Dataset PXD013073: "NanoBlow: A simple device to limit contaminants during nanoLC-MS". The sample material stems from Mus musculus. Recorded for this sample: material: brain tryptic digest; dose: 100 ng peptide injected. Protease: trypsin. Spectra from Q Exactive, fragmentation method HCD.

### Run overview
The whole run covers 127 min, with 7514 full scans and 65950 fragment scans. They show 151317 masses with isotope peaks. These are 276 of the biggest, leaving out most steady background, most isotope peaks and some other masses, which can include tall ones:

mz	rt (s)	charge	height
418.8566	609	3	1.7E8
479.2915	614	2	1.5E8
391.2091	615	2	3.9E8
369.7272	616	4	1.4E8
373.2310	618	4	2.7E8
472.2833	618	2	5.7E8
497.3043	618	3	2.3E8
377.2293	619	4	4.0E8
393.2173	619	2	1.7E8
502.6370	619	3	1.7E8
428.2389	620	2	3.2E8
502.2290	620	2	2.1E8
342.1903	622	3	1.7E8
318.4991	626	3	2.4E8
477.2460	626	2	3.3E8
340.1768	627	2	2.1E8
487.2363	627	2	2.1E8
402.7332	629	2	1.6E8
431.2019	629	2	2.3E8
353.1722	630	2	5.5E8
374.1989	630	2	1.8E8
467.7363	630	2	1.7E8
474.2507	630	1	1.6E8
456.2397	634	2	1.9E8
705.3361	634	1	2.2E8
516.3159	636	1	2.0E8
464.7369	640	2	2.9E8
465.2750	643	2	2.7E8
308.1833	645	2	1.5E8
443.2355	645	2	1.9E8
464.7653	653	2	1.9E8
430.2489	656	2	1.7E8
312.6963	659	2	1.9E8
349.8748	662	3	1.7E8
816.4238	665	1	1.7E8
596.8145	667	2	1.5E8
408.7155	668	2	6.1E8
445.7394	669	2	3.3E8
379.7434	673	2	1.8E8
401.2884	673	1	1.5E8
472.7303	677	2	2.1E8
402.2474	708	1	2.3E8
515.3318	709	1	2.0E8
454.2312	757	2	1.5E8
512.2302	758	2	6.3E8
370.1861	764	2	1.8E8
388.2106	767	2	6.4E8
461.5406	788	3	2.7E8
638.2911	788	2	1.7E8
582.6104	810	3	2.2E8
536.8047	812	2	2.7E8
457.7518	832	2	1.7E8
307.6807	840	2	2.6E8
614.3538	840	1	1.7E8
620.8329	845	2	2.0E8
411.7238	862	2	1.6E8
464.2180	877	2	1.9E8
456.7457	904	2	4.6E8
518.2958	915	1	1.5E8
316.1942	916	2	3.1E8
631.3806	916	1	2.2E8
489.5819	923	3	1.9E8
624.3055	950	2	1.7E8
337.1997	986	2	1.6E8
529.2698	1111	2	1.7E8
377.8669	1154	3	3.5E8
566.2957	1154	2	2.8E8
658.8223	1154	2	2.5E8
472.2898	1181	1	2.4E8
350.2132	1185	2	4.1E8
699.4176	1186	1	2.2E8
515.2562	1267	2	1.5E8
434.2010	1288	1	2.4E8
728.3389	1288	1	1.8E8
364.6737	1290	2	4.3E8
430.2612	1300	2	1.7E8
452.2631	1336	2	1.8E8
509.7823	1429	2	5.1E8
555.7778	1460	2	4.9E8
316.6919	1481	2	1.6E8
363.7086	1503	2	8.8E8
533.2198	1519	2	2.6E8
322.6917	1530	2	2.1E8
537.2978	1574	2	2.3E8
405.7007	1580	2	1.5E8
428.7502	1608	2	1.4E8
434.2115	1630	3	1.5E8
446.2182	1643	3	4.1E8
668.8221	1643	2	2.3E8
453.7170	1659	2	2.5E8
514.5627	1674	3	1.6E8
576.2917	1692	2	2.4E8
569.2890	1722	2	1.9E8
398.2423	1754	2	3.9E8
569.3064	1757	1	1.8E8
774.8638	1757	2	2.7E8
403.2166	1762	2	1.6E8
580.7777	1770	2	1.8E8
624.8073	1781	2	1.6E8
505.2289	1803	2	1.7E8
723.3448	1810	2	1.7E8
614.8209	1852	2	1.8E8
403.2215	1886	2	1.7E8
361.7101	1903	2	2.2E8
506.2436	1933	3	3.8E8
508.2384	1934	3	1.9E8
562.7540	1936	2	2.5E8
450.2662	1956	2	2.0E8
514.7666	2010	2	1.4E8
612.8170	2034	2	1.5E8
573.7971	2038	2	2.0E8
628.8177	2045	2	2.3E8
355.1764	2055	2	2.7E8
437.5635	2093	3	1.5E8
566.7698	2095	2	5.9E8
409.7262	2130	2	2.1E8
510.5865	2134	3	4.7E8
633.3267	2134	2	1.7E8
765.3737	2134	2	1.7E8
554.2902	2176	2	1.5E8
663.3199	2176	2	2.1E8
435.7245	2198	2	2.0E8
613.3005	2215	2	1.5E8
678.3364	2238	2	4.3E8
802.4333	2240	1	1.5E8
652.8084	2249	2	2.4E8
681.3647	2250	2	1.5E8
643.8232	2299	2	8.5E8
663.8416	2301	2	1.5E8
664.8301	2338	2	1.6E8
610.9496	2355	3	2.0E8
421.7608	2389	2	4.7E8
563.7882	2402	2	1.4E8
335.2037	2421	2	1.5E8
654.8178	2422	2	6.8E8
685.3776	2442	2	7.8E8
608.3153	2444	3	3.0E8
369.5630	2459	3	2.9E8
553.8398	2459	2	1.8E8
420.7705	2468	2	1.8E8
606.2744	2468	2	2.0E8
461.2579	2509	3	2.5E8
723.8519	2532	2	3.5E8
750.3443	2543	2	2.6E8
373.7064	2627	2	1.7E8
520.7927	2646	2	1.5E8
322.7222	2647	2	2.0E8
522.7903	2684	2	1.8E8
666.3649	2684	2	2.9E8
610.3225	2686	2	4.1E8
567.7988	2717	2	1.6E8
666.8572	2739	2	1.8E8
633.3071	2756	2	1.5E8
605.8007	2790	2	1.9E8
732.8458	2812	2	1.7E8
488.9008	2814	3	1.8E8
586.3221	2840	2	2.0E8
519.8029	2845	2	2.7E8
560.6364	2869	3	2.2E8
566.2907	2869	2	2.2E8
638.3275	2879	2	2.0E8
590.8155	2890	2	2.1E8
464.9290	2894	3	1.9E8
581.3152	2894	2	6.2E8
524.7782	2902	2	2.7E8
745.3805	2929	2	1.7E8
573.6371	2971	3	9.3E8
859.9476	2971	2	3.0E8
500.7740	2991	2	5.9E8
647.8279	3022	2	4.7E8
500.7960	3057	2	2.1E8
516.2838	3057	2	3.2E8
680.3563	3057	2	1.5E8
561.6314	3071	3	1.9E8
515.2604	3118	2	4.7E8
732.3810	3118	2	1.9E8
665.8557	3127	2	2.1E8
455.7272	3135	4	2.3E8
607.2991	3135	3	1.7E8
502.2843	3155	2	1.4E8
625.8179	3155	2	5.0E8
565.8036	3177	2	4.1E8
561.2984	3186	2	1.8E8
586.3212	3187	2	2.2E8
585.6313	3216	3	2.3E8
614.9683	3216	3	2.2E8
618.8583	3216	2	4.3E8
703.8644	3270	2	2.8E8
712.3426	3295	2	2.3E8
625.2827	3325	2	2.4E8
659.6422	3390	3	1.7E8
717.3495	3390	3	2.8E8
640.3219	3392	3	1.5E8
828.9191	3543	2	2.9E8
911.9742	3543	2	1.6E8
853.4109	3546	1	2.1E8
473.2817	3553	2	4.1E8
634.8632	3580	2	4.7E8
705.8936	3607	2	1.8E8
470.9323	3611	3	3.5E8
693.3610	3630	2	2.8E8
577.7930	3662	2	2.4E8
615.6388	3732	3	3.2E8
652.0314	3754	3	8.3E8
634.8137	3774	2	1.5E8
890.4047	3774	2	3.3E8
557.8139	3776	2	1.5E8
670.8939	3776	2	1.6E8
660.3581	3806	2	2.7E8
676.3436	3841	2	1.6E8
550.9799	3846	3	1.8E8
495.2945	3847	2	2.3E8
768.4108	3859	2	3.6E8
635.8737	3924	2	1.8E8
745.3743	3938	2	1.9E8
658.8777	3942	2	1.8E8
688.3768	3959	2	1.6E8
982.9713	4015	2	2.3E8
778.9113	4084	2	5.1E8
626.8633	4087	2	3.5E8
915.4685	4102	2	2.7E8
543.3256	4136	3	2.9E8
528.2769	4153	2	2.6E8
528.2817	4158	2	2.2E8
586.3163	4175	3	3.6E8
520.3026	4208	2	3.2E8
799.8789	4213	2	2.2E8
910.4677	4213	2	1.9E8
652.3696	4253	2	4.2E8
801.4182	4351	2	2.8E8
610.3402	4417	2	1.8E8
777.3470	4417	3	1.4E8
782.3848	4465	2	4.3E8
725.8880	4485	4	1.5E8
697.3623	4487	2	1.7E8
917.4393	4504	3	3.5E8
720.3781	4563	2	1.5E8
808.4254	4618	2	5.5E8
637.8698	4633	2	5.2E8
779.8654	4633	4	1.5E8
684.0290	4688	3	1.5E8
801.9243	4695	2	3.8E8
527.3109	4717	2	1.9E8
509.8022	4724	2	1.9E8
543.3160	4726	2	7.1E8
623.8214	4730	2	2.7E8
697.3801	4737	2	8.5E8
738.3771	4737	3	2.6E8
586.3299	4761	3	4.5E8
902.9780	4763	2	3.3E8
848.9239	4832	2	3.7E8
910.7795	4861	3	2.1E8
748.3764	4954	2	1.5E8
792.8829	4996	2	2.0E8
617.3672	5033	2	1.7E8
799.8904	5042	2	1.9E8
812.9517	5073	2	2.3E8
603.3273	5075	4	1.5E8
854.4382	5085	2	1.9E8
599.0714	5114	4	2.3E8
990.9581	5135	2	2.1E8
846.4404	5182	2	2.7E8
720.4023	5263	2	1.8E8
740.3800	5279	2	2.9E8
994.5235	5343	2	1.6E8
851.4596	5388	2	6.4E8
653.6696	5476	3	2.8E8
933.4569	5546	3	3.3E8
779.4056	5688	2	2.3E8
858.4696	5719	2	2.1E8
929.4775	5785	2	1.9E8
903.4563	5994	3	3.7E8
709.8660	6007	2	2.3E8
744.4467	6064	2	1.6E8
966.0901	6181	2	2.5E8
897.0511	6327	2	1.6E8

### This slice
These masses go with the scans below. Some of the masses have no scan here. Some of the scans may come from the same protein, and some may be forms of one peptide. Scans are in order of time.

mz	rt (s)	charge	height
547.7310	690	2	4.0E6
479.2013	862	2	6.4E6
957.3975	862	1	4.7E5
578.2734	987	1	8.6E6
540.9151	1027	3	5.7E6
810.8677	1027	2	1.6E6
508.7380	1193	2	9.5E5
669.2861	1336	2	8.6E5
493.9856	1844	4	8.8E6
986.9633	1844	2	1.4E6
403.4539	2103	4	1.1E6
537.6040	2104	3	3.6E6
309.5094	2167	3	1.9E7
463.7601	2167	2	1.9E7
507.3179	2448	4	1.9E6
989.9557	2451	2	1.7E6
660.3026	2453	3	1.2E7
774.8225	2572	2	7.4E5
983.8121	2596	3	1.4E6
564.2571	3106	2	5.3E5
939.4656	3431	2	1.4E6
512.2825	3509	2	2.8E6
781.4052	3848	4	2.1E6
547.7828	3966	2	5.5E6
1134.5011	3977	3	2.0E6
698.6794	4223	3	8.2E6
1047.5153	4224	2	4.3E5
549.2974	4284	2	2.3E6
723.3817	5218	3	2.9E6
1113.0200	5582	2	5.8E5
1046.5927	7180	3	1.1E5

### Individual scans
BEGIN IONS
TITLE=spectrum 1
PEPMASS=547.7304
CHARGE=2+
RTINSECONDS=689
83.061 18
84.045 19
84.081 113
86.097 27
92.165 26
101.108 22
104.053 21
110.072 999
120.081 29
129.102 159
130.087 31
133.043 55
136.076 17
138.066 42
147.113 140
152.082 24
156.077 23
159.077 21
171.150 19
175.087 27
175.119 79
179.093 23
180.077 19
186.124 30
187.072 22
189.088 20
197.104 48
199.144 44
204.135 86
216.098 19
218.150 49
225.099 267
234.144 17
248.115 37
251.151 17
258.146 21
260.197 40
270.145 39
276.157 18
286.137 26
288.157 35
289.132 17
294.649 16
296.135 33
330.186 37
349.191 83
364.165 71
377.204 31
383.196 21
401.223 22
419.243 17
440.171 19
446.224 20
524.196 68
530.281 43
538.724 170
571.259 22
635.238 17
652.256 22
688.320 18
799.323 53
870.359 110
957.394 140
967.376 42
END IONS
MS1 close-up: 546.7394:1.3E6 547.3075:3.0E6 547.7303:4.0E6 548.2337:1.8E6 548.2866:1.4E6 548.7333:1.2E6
Explained peaks: 147.113 [y1 +K] | 204.135 [y2 +G] | 364.165 [y3 +C[Carbamidomethyl]] | 524.196 [y4 +C[Carbamidomethyl]] | 652.256 [y5 +Q] | 799.323 [y6 +F] | 870.359 [y7 +A] | 957.394 [y8 +S] | 225.099 [b2 +HS] | 296.135 [b3 +A] | 571.259 [b5 +FQ] | 286.137 [b5++] | 129.102 [y1-H2O] | 130.087 [y1-NH3] | 186.124 [y2-H2O] | 197.104 [a2] | 538.724 [precursor-H2O++] | 159.077 [SA internal] | 84.045 [imm. Q-NH3] | 84.081 [imm. K-NH3] | 101.108 [imm. K] | 110.072 [imm. H] | 120.081 [imm. F] | 133.043 [imm. C(cam)]
Ranked matches:
- HSAFQC[Carbamidomethyl]C[Carbamidomethyl]GK	99%
Source protein: Tetraspanin-2 (Tspan2, Q922J6)

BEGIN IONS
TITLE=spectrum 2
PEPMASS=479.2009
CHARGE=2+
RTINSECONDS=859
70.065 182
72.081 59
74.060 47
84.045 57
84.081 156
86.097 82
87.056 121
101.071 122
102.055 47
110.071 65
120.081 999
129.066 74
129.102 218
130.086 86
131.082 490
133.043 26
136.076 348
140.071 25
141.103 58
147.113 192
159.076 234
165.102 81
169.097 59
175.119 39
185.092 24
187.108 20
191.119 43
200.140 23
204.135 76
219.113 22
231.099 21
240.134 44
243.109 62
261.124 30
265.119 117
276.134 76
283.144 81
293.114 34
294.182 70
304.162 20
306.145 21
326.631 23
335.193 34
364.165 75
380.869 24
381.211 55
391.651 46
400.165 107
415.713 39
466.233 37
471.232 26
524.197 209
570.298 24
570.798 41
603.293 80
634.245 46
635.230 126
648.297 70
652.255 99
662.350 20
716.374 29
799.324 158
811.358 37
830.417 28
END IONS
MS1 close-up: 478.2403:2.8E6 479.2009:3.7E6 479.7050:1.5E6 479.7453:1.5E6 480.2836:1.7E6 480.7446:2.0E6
Against scan 1, the neutral mass is about 137.06 Da lighter. Shared peaks include that scan's y1, y2, y3, y4, y5 and y6. Shifted by that mass: that scan's b3 to 159.076 (b2 here).
Explained peaks: 147.113 [y1 +K] | 204.135 [y2 +G] | 364.165 [y3 +C[Carbamidomethyl]] | 524.197 [y4 +C[Carbamidomethyl]] | 652.255 [y5 +Q] | 326.631 [y5++] | 799.324 [y6 +F] | 400.165 [y6++] | 159.076 [b2 +SA] | 306.145 [b3 +F] | 129.102 [y1-H2O] | 130.086 [y1-NH3] | 187.108 [y2-NH3] | 635.230 [y5-NH3] | 391.651 [y6-NH3++] | 131.082 [a2] | 191.119 [AF-CO internal] | 219.113 [AF internal] | 276.134 [FQ internal] | 84.045 [imm. Q-NH3] | 84.081 [imm. K-NH3] | 101.071 [imm. Q] | 120.081 [imm. F] | 133.043 [imm. C(cam)]
Ranked matches:
- SAFQC[Carbamidomethyl]C[Carbamidomethyl]GK	99%
Source protein: Tetraspanin-2 (Tspan2, Q922J6)

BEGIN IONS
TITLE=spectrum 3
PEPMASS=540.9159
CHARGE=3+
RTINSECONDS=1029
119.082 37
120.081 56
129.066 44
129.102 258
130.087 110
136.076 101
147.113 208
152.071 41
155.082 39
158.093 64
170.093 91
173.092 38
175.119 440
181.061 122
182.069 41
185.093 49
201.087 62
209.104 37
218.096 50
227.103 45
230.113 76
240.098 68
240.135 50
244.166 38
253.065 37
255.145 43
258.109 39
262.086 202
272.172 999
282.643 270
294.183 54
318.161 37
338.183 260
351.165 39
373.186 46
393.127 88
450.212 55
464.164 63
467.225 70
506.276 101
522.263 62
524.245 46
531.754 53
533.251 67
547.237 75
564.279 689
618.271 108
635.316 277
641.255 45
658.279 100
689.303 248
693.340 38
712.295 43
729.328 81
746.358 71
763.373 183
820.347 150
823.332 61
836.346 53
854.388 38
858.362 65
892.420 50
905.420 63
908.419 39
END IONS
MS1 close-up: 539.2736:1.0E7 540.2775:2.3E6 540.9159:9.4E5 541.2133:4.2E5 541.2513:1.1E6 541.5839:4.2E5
Explained peaks: 175.119 [y1 +R] | 338.183 [y2 +Y] | 467.225 [y3 +E] | 564.279 [y4 +P] | 282.643 [y4++] | 635.316 [y5 +A] | 318.161 [y5++] | 763.373 [y6 +Q] | 892.420 [y7 +E] | 658.279 [b6] | 858.362 [b8 +AE] | 158.093 [y1-NH3] | 373.186 [y6-H2O++] | 641.255 [b6-NH3] | 712.295 [b7-NH3] | 272.172 [a3] | 173.092 [AE-CO internal] | 201.087 [AE internal] | 227.103 [PE internal] | 230.113 [EQ-CO internal] | 240.098 [EQ-H2O internal] | 258.109 [EQ internal] | 136.076 [imm. Y]
Ranked matches:
- NGKDQDAEQAPEYR	99%
Source protein: Myelin-oligodendrocyte glycoprotein (Mog, Q61885)
Probably mixed in: NM[Oxidation]MAAC[Carbamidomethyl]DPR (2+), giving 262.086 [b2] | 393.127 [b3] | 464.164 [b4] | 618.271 [y5] | 689.303 [y6] | 820.347 [y7]

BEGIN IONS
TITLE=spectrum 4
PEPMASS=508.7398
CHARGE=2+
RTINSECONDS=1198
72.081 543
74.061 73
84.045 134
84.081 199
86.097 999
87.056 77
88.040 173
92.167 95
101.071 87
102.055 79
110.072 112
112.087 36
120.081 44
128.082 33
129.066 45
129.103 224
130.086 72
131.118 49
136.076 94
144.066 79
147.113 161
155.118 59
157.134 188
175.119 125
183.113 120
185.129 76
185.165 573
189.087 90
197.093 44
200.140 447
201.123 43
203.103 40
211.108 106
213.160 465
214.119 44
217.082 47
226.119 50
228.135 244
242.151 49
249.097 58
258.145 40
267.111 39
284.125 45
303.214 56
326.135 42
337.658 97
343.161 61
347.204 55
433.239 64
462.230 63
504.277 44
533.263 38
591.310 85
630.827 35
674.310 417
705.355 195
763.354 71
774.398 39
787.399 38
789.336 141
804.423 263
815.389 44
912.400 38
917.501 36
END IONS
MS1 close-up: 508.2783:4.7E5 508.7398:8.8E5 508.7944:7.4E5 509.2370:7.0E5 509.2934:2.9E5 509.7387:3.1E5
Explained peaks: 175.119 [y1 +R] | 347.204 [y3 +TA] | 462.230 [y4 +D] | 674.310 [y6 +PD] | 337.658 [y6++] | 789.336 [y7 +D] | 228.135 [b2 +NL] | 343.161 [b3 +D] | 211.108 [b2-NH3] | 326.135 [b3-NH3] | 87.056 [a1] | 200.140 [a2] | 74.061 [imm. T] | 86.097 [imm. L/I] | 88.040 [imm. D] | 112.087 [imm. R-NH3]
Ranked matches:
- NLDPDDTAR	99%
Source protein: SH3 and multiple ankyrin repeat domains protein 2 (Shank2, Q80Z38)
Probably mixed in: VLVNSASAQK (2+), giving 147.113 [y1] | 213.160 [b2] | 433.239 [y4] | 504.277 [y5] | 591.310 [y6] | 705.355 [y7] | 804.423 [y8] | 917.501 [y9]

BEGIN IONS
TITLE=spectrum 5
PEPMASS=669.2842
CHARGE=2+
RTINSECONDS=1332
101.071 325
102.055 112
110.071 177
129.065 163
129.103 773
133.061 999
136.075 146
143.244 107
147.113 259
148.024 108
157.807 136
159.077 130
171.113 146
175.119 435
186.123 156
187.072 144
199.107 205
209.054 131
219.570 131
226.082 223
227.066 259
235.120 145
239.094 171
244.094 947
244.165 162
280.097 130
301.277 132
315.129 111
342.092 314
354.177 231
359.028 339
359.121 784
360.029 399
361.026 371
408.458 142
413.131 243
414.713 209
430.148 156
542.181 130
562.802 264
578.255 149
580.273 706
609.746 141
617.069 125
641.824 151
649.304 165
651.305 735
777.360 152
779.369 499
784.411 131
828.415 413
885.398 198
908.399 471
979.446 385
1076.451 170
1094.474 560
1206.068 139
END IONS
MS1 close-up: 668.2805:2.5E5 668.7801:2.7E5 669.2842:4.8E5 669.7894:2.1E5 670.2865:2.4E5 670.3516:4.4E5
Explained peaks: 175.119 [y1 +R] | 580.273 [y4 +P[Oxidation]EY] | 651.305 [y5 +A] | 779.369 [y6 +Q] | 908.399 [y7 +E] | 979.446 [y8 +A] | 1094.474 [y9 +D] | 244.094 [b2 +DQ] | 359.121 [b3 +D] | 1076.451 [y9-H2O] | 226.082 [b2-H2O] | 227.066 [b2-NH3] | 342.092 [b3-NH3] | 413.131 [b4-NH3] | 542.181 [b5-NH3] | 159.077 [DA-CO internal] | 187.072 [DA internal] | 315.129 [QDA internal] | 101.071 [imm. Q] | 102.055 [imm. E] | 136.075 [imm. Y]
Ranked matches:
- DQDAEQAP[Oxidation]EYR	60%
- another sequence or form	40%
Source protein: Myelin-oligodendrocyte glycoprotein (Mog, Q61885), if the peptide is right

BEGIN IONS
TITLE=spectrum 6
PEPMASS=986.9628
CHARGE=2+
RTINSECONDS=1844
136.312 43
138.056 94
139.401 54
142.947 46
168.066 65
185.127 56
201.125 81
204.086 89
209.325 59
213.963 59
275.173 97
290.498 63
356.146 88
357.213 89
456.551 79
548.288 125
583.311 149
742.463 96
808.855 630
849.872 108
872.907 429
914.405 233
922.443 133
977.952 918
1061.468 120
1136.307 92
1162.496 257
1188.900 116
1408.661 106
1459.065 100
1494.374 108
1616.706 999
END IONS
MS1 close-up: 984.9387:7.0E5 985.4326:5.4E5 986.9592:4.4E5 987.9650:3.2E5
Explained peaks: 275.173 [y2 +QK] | 548.288 [y4 +C[Carbamidomethyl]L] | 1061.468 [y8] | 1162.496 [y9 +T] | 1616.706 [y13] | 808.855 [y13++] | 872.907 [y14++ +K] | 922.443 [y15++ +V] | 357.213 [b3 +EVK] | 583.311 [b5 +PE] | 849.872 [b14++] | 201.125 [a2] | 977.952 [precursor-H2O++] | 356.146 [PEE internal]
Ranked matches:
- EVKPEEVTC[Carbamidomethyl]SEHC[Carbamidomethyl]LQK	99%
Source protein: Mitochondrial import inner membrane translocase subunit Tim9 (Timm9, Q9WV98)

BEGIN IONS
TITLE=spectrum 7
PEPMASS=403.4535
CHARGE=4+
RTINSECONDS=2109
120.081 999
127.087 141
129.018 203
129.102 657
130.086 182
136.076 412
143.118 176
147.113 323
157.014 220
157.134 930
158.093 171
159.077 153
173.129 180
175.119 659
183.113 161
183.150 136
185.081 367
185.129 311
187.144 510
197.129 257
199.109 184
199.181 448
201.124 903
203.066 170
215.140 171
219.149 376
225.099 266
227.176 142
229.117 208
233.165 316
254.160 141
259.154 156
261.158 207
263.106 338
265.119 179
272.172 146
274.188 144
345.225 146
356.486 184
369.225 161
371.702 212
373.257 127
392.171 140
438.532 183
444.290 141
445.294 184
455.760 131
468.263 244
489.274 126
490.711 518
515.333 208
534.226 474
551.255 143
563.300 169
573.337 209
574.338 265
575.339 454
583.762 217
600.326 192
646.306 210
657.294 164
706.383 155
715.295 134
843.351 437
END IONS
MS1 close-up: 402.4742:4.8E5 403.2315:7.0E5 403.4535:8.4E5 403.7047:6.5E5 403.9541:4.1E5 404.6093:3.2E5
Explained peaks: 175.119 [y1 +R] | 392.171 [y3 +C[Carbamidomethyl]G] | 265.119 [y4++ +H] | 715.295 [y6 +GE] | 843.351 [y8 +GA] | 490.711 [y9++ +H] | 534.226 [y10++ +S] | 356.486 [y10+++] | 583.762 [y11++ +V] | 657.294 [y12++ +F] | 438.532 [y12+++] | 185.129 [b2 +AL] | 158.093 [y1-NH3] | 468.263 [b10-H2O++] | 157.134 [a2] | 120.081 [imm. F]
Ranked matches:
- ALIFVSHGAGEHC[Carbamidomethyl]GR	99%
Source protein: Monoglyceride lipase (Mgll, O35678)

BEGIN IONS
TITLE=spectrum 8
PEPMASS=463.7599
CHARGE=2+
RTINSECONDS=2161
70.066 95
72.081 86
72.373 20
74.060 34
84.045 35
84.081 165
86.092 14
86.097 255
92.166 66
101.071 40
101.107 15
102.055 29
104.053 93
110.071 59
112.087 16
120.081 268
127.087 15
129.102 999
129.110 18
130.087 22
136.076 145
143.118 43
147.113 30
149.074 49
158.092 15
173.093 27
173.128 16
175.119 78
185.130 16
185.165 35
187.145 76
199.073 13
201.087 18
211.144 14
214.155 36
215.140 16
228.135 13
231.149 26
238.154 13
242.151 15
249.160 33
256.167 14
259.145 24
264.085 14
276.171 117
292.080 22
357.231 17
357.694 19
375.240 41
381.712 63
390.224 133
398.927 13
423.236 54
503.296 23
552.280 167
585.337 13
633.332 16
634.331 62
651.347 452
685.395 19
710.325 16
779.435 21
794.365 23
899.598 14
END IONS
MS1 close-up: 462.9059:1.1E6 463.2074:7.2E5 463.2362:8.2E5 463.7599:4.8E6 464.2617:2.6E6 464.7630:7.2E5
Explained peaks: 175.119 [y1 +R] | 423.236 [y3 +TF] | 552.280 [y4 +E] | 651.347 [y5 +V] | 779.435 [y6 +K] | 390.224 [y6++] | 276.171 [b2 +FK] | 375.240 [b3 +V] | 158.092 [y1-NH3] | 633.332 [y5-H2O] | 381.712 [y6-NH3++] | 259.145 [b2-NH3] | 357.231 [b3-H2O] | 72.081 [imm. V] | 74.060 [imm. T] | 84.045 [imm. E-H2O] | 84.081 [imm. K-NH3] | 101.107 [imm. K] | 102.055 [imm. E] | 112.087 [imm. R-NH3] | 120.081 [imm. F]
Ranked matches:
- FKVETFR	99%
Source protein: Phosphatidylethanolamine-binding protein 1 (Pebp1, P70296)

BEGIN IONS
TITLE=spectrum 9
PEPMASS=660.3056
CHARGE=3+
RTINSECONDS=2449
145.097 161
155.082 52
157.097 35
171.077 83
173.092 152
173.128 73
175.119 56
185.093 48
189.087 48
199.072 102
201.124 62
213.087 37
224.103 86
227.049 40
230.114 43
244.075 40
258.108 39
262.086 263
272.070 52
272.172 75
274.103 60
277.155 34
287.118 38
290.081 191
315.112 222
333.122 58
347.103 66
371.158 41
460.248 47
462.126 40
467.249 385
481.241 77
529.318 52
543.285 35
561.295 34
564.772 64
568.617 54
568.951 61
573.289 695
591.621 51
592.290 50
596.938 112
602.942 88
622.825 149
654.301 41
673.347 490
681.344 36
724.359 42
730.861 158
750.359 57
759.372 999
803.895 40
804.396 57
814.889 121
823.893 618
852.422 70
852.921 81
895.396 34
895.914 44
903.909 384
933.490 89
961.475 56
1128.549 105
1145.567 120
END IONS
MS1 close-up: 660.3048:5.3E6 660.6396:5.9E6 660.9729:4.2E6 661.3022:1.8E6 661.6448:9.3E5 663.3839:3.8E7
Explained peaks: 175.119 [y1 +R] | 272.172 [y2 +P] | 529.318 [y4 +TR] | 933.490 [y7 +FQE] | 467.249 [y7++] | 1145.567 [y9 +PD] | 573.289 [y9++] | 622.825 [y10++ +V] | 673.347 [y11++ +T] | 730.861 [y12++ +D] | 759.372 [y13++ +G] | 823.893 [y14++ +E] | 903.909 [y15++ +C[Carbamidomethyl]] | 602.942 [y15+++] | 173.092 [b2 +AT] | 333.122 [b3 +C[Carbamidomethyl]] | 1128.549 [y9-NH3] | 564.772 [y9-NH3++] | 814.889 [y14-H2O++] | 895.396 [y15-NH3++] | 155.082 [b2-H2O] | 315.112 [b3-H2O] | 145.097 [a2] | 654.301 [precursor-H2O+++] | 173.128 [TV-CO internal] | 185.093 [PD-CO internal] | 201.124 [TV internal] | 213.087 [PD internal] | 230.114 [QE-CO internal] | 244.075 [TC[Carbamidomethyl]-H2O internal] | 258.108 [QE internal] | 262.086 [TC[Carbamidomethyl] internal] | 272.070 [C[Carbamidomethyl]E-H2O internal] | 274.103 [GDT internal] | 290.081 [C[Carbamidomethyl]E internal] | 347.103 [C[Carbamidomethyl]EG internal] | 462.126 [C[Carbamidomethyl]EGD internal]
Ranked matches:
- ATC[Carbamidomethyl]EGDTVPDFQETRPR	99%
Source protein: a variant or close relative of Endophilin-B2 (Sh3glb2, Q8R3V5)

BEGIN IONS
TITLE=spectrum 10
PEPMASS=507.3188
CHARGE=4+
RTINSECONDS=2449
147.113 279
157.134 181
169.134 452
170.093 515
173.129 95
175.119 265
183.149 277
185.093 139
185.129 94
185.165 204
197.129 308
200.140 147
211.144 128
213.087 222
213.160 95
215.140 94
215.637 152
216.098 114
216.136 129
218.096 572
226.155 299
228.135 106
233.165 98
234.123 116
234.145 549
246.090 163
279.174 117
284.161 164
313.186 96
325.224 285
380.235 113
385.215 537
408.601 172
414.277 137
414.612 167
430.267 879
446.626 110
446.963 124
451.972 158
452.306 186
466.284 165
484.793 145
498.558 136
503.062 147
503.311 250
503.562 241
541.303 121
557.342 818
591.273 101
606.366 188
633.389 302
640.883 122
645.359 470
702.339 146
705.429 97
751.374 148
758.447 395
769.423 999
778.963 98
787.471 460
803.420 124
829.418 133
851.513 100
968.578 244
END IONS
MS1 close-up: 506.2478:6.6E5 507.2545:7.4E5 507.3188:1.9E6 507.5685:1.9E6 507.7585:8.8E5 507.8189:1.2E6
Explained peaks: 147.113 [y1 +K] | 234.145 [y2 +S] | 430.267 [y4 +PV] | 215.637 [y4++] | 645.359 [y6 +SQ] | 758.447 [y7 +L] | 968.578 [y9 +PI] | 484.793 [y9++] | 640.883 [y12++ +SPK] | 787.471 [y15++ +PPV] | 851.513 [y16++ +K] | 633.389 [y18+++ +PV] | 226.155 [b2 +KP] | 325.224 [b3 +V] | 216.136 [y2-H2O] | 541.303 [y5-NH3] | 778.963 [y15-NH3++] | 503.062 [precursor-NH3++++] | 284.161 [PVS internal] | 313.186 [SPK internal] | 606.366 [PPVSPK internal] | 503.311 [precursor-NH3++++ isotope] | 503.562 [precursor-NH3++++ 2nd isotope]
Ranked matches:
- KPVKPPVSPKPILSQPVSK	99%
Source protein: Caskin-1 (Caskin1, Q6P9K8)

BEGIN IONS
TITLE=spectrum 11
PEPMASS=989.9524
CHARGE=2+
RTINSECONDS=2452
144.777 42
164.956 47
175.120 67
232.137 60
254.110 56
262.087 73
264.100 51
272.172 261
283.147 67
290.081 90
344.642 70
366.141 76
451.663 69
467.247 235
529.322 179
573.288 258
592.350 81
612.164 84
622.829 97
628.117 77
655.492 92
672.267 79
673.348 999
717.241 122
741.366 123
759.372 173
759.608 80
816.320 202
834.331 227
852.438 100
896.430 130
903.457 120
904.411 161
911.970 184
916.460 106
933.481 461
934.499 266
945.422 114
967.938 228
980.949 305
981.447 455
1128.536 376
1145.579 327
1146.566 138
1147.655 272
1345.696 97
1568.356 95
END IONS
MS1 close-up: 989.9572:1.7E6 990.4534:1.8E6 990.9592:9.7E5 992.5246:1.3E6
The same neutral mass as scan 9, at another charge and at about the same time. Recurring here: that scan's y2, y4, y7, y9, y9++, y10++, y11++ and y13++.
Explained peaks: 175.120 [y1 +R] | 272.172 [y2 +P] | 529.322 [y4 +TR] | 933.481 [y7 +FQE] | 1145.579 [y9 +PD] | 573.288 [y9++] | 622.829 [y10++ +V] | 1345.696 [y11 +T] | 673.348 [y11++] | 759.372 [y13++ +GD] | 834.331 [b8] | 916.460 [y7-NH3] | 1128.536 [y9-NH3] | 945.422 [y16-H2O++] | 816.320 [b8-H2O] | 980.949 [precursor-H2O++] | 981.447 [precursor-NH3++] | 262.087 [TC[Carbamidomethyl] internal] | 290.081 [C[Carbamidomethyl]E internal]
Ranked matches:
- ATC[Carbamidomethyl]EGDTVPDFQETRPR	99%
Source protein: a variant or close relative of Endophilin-B2 (Sh3glb2, Q8R3V5)

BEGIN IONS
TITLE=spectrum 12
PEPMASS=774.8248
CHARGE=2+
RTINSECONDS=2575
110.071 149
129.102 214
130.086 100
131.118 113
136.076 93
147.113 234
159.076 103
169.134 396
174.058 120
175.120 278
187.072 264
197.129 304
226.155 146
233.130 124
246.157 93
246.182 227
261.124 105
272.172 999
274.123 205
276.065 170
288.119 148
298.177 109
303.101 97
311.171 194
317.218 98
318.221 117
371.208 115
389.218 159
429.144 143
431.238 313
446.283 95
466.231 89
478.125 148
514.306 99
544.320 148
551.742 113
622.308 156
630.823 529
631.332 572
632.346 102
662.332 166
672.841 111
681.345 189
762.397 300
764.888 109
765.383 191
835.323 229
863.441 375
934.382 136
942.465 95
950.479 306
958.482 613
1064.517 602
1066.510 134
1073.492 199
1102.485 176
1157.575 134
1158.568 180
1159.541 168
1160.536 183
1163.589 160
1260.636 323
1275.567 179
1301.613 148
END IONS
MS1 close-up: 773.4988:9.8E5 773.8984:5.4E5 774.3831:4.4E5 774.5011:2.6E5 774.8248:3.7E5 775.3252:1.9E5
Explained peaks: 175.120 [y1 +R] | 272.172 [y2 +P] | 835.323 [y6] | 934.382 [y7 +V] | 1102.485 [y9 +PA] | 551.742 [y9++] | 174.058 [b1 +[Acetyl]-M] | 303.101 [b2 +E] | 429.144 [b4-H2O]
Ranked matches:
- [Acetyl]-MESGPAVC[Carbamidomethyl]C[Carbamidomethyl]QDPR	99%
Source protein: Calcium/calmodulin-dependent protein kinase kinase 1 (Camkk1, Q8VBY2)
Probably mixed in: GETPVNSTMSIGQAR (2+), giving 187.072 [b2] | 246.157 [y2] | 288.119 [b3] | 431.238 [y4] | 544.320 [y5] | 762.397 [y7] | 863.441 [y8] | 950.479 [y9] | 1064.517 [y10] | 1163.589 [y11] | 1260.636 [y12]

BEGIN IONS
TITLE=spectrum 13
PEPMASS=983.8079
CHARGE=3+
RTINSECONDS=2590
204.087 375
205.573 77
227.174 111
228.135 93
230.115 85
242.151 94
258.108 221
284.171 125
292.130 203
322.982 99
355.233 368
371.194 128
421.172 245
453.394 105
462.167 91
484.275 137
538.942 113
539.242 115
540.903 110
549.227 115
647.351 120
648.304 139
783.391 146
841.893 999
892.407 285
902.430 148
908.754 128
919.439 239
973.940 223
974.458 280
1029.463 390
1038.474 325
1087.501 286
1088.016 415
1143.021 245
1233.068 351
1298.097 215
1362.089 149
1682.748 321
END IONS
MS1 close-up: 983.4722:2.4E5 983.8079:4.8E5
Explained peaks: 284.171 [y2 +HK] | 1682.748 [y16] | 841.893 [y16++] | 892.407 [y17++ +T] | 973.940 [y18++ +Y] | 1087.501 [y20++ +VQ] | 227.174 [b2 +IL] | 355.233 [b3 +Q] | 484.275 [b4 +E] | 647.351 [b5 +Y] | 1233.068 [b22++] | 1029.463 [y19-NH3++] | 1143.021 [y21-NH3++] | 228.135 [QV internal] | 230.115 [QT internal] | 242.151 [LQ internal] | 258.108 [QE internal] | 292.130 [YQ internal] | 371.194 [LQE internal] | 421.172 [QEY internal] | 549.227 [QEYQ internal]
Ranked matches:
- ILQEYQVQYTPQGDSDDGKGNQTVHK isolated at M+1	80%
- another sequence or form	20%
Source protein: Glutaminase kidney isoform, mitochondrial (Gls, D3Z7P3), if the peptide is right

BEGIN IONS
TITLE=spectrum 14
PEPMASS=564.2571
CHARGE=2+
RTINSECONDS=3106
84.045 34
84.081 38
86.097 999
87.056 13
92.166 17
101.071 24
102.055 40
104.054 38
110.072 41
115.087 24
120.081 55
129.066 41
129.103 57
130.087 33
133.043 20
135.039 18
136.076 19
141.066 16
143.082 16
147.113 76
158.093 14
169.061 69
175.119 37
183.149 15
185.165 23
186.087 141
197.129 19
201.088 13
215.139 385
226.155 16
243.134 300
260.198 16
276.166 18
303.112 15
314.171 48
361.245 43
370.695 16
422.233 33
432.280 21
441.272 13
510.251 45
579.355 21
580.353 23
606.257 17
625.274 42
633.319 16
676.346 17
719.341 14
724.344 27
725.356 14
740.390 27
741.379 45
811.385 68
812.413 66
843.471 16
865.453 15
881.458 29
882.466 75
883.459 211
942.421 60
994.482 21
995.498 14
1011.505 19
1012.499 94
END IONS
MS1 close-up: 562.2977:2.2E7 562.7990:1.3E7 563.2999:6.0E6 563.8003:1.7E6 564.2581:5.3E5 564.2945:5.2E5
Explained peaks: 175.119 [y1 +R] | 510.251 [y4 +GFM] | 625.274 [y5 +D] | 724.344 [y6 +V] | 811.385 [y7 +S] | 942.421 [y8 +M] | 186.087 [b2 +GQ] | 169.061 [b2-NH3] | 158.093 [a2] | 84.045 [imm. Q-NH3] | 101.071 [imm. Q] | 104.054 [imm. M] | 120.081 [imm. F]
Ranked matches:
- GQMSVDGFMR	99%
Source protein: 1-phosphatidylinositol 4,5-bisphosphate phosphodiesterase beta-1 (Plcb1, Q9Z1B3)

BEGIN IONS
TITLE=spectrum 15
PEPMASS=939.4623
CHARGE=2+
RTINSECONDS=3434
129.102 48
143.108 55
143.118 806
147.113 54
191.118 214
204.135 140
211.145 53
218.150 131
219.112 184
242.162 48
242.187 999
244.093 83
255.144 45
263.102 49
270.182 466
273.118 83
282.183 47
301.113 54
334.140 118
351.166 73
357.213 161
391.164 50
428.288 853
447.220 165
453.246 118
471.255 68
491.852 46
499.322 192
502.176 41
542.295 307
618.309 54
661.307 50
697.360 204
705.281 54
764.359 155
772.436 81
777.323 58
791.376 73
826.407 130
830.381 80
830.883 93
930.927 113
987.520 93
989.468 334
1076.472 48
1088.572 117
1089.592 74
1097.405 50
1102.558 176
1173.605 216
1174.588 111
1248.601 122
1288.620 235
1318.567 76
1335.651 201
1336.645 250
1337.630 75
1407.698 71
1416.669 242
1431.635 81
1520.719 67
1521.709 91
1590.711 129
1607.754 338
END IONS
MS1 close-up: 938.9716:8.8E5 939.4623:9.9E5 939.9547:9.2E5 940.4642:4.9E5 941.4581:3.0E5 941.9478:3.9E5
Explained peaks: 147.113 [y1 +K] | 989.468 [y9] | 1335.651 [y12 +AFQ] | 1520.719 [y14 +NA] | 357.213 [b3 +DKL] | 471.255 [b4 +N] | 542.295 [b5 +A] | 129.102 [y1-H2O] | 453.246 [b4-H2O] | 1336.645 [y12 isotope] | 1521.709 [y14 isotope]
Ranked matches:
- DKLNAAFQGSFPNPENK isolated at M+1	55%
- another sequence or form	45%
Source protein: Outer kinetochore KNL1 complex subunit KNL1 (Knl1, Q66JQ7), if the peptide is right

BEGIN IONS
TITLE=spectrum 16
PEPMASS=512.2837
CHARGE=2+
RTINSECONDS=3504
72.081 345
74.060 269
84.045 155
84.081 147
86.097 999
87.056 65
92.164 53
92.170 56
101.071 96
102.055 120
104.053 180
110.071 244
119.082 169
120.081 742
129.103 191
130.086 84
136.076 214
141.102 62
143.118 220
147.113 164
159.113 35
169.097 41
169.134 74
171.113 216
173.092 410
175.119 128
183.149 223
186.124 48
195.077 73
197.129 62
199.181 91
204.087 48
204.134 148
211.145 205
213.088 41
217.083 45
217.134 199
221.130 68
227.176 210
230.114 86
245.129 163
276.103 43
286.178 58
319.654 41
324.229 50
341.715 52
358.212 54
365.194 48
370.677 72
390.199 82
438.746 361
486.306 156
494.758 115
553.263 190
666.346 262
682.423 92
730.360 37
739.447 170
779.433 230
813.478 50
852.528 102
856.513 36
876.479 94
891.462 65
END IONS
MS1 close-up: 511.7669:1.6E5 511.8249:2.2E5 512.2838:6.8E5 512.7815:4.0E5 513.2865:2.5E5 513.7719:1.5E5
Explained peaks: 147.113 [y1 +K] | 204.134 [y2 +G] | 390.199 [y4 +GE] | 553.263 [y5 +Y] | 666.346 [y6 +I] | 779.433 [y7 +L] | 876.479 [y8 +P] | 438.746 [y8++] | 245.129 [b2 +FP] | 358.212 [b3 +L] | 129.103 [y1-H2O] | 130.086 [y1-NH3] | 186.124 [y2-H2O] | 217.134 [a2] | 183.149 [PL-CO internal] | 199.181 [LI-CO internal] | 211.145 [PL internal] | 227.176 [LI internal] | 324.229 [PLI internal] | 84.045 [imm. E-H2O] | 84.081 [imm. K-NH3] | 86.097 [imm. L/I] | 102.055 [imm. E] | 120.081 [imm. F] | 136.076 [imm. Y]
Ranked matches:
- FPLIYGEGK	99%
Source protein: Protein phosphatase 1H (Ppm1h, Q3UYC0)

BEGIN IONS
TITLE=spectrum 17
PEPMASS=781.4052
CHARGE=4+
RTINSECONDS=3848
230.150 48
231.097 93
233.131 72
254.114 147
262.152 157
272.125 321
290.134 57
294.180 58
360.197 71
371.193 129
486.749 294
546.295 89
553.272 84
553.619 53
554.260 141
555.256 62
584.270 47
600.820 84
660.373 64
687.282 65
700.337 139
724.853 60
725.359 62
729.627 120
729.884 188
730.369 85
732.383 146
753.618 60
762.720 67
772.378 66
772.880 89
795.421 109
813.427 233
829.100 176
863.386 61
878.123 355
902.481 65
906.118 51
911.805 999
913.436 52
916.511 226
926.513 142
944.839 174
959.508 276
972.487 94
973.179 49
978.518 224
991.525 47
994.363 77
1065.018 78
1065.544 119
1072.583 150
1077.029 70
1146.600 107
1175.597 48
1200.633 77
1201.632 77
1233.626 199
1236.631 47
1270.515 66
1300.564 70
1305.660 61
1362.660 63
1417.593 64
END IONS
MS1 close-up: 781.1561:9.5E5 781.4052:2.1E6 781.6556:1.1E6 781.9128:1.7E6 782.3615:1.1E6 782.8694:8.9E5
Explained peaks: 262.152 [y2 +SR] | 554.260 [y4 +YE] | 863.386 [y7 +PPD] | 725.359 [y12++] | 1065.544 [y19++] | 762.720 [y20+++ +R] | 290.134 [b3 +STT] | 732.383 [b14++] | 772.880 [y13-H2O++] | 272.125 [b3-H2O] | 371.193 [b4-H2O] | 1072.583 [b10-H2O] | 772.378 [b15-NH3++]
Ranked matches:
- STTVTFTVRPGTSQPITLQ[Deamidated]SRPPDYESR	30%
- STTVTFTVRPGTSQPITLQSRPPDYESR isolated at M+1	10%
- another sequence or form	60%
Source protein: SH3 and multiple ankyrin repeat domains protein 2 (Shank2, Q80Z38), if the peptide is right

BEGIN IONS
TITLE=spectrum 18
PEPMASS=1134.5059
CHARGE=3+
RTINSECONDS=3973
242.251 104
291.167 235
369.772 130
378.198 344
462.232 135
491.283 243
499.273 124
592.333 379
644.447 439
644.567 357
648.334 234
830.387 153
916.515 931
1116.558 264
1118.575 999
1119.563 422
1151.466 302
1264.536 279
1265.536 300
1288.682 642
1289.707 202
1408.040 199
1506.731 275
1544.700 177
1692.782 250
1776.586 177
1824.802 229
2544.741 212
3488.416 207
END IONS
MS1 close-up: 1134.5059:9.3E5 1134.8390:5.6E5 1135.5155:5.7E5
Explained peaks: 291.167 [y3 +SGK] | 378.198 [y4 +S] | 491.283 [y5 +L] | 592.333 [y6 +T] | 916.515 [y9 +PNL] | 1118.575 [y11 +SD] | 1288.682 [y13 +GL] | 1151.466 [b10] | 1264.536 [b11 +L] | 1265.536 [b11 isotope]
Ranked matches:
- STSENKEEDMLSGTEADAGC[Carbamidomethyl]GLSDPNLTLSSGK isolated at M+1	50%
- another sequence or form	50%
Source protein: Leucine-rich repeat-containing protein 47 (Lrrc47, Q505F5), if the peptide is right

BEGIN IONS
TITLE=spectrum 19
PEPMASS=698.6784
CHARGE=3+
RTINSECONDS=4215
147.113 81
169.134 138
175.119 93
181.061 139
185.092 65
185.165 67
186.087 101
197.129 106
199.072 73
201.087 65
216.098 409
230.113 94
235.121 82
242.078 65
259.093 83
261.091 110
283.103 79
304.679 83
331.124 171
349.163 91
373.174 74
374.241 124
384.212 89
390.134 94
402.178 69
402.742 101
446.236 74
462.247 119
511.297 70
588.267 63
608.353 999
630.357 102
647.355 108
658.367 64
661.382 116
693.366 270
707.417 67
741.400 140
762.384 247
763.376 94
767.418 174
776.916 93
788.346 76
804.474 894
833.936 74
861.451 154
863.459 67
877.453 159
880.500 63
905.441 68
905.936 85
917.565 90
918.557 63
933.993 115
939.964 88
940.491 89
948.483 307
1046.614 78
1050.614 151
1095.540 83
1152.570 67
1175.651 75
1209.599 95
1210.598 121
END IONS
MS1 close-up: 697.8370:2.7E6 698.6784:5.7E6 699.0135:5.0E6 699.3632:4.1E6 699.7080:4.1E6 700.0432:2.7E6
Explained peaks: 147.113 [y1 +K] | 374.241 [y3 +NI] | 511.297 [y4 +H] | 608.353 [y5 +P] | 304.679 [y5++] | 707.417 [y6 +V] | 804.474 [y7 +P] | 402.742 [y7++] | 917.565 [y8 +L] | 1046.614 [y9 +E] | 1175.651 [y10 +E] | 939.964 [y17++] | 216.098 [b2 +SQ] | 331.124 [b3 +D] | 588.267 [b6 +SGI] | 788.346 [b8 +AE] | 199.072 [b2-NH3] | 169.134 [PV-CO internal] | 197.129 [PV internal] | 201.087 [AE internal] | 235.121 [PH internal] | 259.093 [EE internal] | 261.091 [EM internal] | 349.163 [PHN internal] | 373.174 [DSGI internal] | 390.134 [EME internal] | 462.247 [PHNI internal] | 658.367 [PVPHNI internal]
Ranked matches:
- SQDSGIAEMEELPVPHNIK	99%
Source protein: Phytanoyl-CoA hydroxylase-interacting protein-like (Phyhipl, Q8BGT8)
Probably mixed in: QTISNAC[Carbamidomethyl]GTIGLIHAIANNK (3+), giving 230.113 [b2] | 446.236 [y4] | 630.357 [y6] | 767.418 [y7] | 880.500 [y8] | 1050.614 [y10]

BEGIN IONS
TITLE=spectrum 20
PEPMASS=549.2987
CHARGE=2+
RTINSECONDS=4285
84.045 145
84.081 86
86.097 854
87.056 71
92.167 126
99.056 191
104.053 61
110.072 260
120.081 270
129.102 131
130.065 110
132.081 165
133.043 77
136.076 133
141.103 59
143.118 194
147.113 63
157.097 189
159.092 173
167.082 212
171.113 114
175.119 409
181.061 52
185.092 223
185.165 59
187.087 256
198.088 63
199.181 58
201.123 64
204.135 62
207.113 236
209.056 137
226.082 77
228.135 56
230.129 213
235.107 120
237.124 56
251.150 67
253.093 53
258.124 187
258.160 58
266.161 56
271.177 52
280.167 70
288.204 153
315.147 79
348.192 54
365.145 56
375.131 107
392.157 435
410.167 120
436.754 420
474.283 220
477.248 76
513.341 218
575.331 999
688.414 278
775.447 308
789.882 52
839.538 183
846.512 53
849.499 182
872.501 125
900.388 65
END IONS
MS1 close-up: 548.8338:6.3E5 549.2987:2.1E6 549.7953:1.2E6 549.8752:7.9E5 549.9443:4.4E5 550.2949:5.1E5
Explained peaks: 175.119 [y1 +R] | 288.204 [y2 +I] | 474.283 [y3 +W] | 575.331 [y4 +T] | 688.414 [y5 +I] | 775.447 [y6 +S] | 872.501 [y7 +P] | 436.754 [y7++] | 226.082 [b2 +[Gln->pyro-Glu]-QN] | 410.167 [b4 +PS] | 271.177 [y2-NH3] | 209.056 [b2-NH3] | 392.157 [b4-H2O] | 84.045 [a1] | 198.088 [a2] | 157.097 [PS-CO internal] | 167.082 [PS-H2O internal] | 185.092 [PS internal] | 201.123 [SI internal] | 86.097 [imm. L/I] | 87.056 [imm. N] | 159.092 [imm. W]
Ranked matches:
- [Gln->pyro-Glu]-QNPSITWIR	90%
Source protein: Neuroplastin (Nptn, P97300)

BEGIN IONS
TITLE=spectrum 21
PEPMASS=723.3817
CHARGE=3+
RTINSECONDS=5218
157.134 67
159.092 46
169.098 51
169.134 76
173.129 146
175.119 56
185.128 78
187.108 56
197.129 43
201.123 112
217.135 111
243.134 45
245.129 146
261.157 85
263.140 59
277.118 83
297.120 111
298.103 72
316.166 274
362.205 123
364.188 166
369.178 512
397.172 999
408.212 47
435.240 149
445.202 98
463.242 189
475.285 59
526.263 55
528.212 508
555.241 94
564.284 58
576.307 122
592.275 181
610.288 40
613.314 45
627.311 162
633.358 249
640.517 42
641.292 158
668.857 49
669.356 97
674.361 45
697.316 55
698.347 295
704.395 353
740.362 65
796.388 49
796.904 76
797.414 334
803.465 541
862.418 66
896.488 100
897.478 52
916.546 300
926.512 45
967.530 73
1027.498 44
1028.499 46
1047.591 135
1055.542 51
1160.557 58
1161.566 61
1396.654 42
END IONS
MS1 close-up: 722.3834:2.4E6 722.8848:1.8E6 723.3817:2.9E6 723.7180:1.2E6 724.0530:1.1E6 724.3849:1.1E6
Explained peaks: 175.119 [y1 +R] | 526.263 [y4 +TSY] | 627.311 [y5 +T] | 698.347 [y6 +A] | 797.414 [y7 +V] | 896.488 [y8 +V] | 967.530 [y9 +A] | 796.904 [y16++] | 201.123 [b2 +TV] | 364.188 [b3 +Y] | 610.288 [y5-NH3] | 173.129 [a2]
Ranked matches:
- TVYVLPVGDADAAVVATTSYR	99%
Source protein: MAP6 domain-containing protein 1 (Map6d1, Q14BB9)

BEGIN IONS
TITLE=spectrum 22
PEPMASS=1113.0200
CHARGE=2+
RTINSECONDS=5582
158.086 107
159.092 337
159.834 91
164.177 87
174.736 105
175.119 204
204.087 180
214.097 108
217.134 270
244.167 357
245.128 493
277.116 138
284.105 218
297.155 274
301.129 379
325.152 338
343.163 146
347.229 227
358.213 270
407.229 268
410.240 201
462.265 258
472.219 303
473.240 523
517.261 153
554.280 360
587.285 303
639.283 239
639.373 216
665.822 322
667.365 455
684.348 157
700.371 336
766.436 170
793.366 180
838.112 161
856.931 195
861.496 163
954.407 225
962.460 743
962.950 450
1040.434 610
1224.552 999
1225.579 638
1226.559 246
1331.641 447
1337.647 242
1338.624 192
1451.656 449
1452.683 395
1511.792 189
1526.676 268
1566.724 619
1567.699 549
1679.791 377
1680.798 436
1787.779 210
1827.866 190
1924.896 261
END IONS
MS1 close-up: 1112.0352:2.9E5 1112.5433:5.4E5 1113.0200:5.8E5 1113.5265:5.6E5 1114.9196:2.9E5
Explained peaks: 175.119 [y1 +R] | 462.265 [y4 +TSV] | 793.366 [y7 +SED] | 1040.434 [y9 +SC[Carbamidomethyl]] | 1224.552 [y11 +IA] | 1337.647 [y12 +I] | 1452.683 [y13 +N[Deamidated]] | 1567.699 [y14 +D] | 1680.798 [y15 +I] | 1827.866 [y16 +F] | 1924.896 [y17 +P] | 962.950 [y17++] | 301.129 [b2 +WN] | 284.105 [b2-NH3] | 358.213 [PFI internal] | 473.240 [PFID internal] | 159.092 [imm. W]
Ranked matches:
- WNPFIDN[Deamidated]IIASC[Carbamidomethyl]SEDTSVR	75%
- WNPFIDNIIASC[Carbamidomethyl]SEDTSVR isolated at M+1	15%
Source protein: Coronin-2B (Coro2b, Q8BH44)

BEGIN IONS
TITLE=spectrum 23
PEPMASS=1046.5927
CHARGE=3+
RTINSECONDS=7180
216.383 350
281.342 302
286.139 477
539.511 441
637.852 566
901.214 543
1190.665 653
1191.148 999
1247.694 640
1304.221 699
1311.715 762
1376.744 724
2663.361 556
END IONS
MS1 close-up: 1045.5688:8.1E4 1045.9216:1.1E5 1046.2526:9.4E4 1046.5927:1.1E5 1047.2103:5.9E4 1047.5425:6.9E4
Explained peaks: 1191.148 [y21++] | 1247.694 [y22++ +L] | 1304.221 [b24++]
Ranked matches:
- GLEMLVLTATPVTPKALLHFNSIC[Carbamidomethyl]RNLK isolated at M+1	60%
- another sequence or form	40%
Source protein: F-box only protein 41 (Fbxo41, Q6NS60), if the peptide is right

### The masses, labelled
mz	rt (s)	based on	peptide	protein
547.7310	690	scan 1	HSAFQC[Carbamidomethyl]C[Carbamidomethyl]GK	Tspan2
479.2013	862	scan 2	SAFQC[Carbamidomethyl]C[Carbamidomethyl]GK	Tspan2
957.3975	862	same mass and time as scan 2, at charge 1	SAFQC[Carbamidomethyl]C[Carbamidomethyl]GK	Tspan2
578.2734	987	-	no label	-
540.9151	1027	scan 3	NGKDQDAEQAPEYR	Mog
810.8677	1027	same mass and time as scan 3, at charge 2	NGKDQDAEQAPEYR	Mog
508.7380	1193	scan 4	NLDPDDTAR	Shank2
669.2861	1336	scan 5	DQDAEQAP[Oxidation]EYR (uncertain)	Mog, if the peptide is right
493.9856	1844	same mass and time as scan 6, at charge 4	EVKPEEVTC[Carbamidomethyl]SEHC[Carbamidomethyl]LQK	Timm9
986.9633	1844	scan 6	EVKPEEVTC[Carbamidomethyl]SEHC[Carbamidomethyl]LQK	Timm9
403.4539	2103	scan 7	ALIFVSHGAGEHC[Carbamidomethyl]GR	Mgll
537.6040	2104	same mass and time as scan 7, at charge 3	ALIFVSHGAGEHC[Carbamidomethyl]GR	Mgll
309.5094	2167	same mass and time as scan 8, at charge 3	FKVETFR	Pebp1
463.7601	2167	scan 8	FKVETFR	Pebp1
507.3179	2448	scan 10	KPVKPPVSPKPILSQPVSK	Caskin1
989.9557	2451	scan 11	ATC[Carbamidomethyl]EGDTVPDFQETRPR	a variant or close relative of Sh3glb2
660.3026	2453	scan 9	ATC[Carbamidomethyl]EGDTVPDFQETRPR	a variant or close relative of Sh3glb2
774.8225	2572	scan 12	[Acetyl]-MESGPAVC[Carbamidomethyl]C[Carbamidomethyl]QDPR	Camkk1
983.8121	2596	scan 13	ILQEYQVQYTPQGDSDDGKGNQTVHK isolated at M+1 (uncertain)	Gls, if the peptide is right
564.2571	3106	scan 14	GQMSVDGFMR	Plcb1
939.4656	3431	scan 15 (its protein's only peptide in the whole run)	DKLNAAFQGSFPNPENK isolated at M+1 (uncertain)	Knl1, if the peptide is right (rests on one peptide)
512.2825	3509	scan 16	FPLIYGEGK	Ppm1h
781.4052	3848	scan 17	STTVTFTVRPGTSQPITLQ[Deamidated]SRPPDYESR (only a guess)	Shank2, if the peptide is right
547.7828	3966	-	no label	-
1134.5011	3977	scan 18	STSENKEEDMLSGTEADAGC[Carbamidomethyl]GLSDPNLTLSSGK isolated at M+1 (uncertain)	Lrrc47, if the peptide is right
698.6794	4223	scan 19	SQDSGIAEMEELPVPHNIK	Phyhipl
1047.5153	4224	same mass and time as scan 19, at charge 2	SQDSGIAEMEELPVPHNIK	Phyhipl
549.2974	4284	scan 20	[Gln->pyro-Glu]-QNPSITWIR	Nptn
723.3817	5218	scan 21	TVYVLPVGDADAAVVATTSYR	Map6d1
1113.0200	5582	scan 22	WNPFIDN[Deamidated]IIASC[Carbamidomethyl]SEDTSVR (uncertain)	Coro2b
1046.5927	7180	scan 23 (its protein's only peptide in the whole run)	GLEMLVLTATPVTPKALLHFNSIC[Carbamidomethyl]RNLK isolated at M+1 (uncertain)	Fbxo41, if the peptide is right (rests on one peptide)

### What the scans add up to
- Scans 1 and 2: 2 peptides of Tetraspanin-2 (Tspan2, Q922J6). These scans cover residues 146-154 of its 221 residues.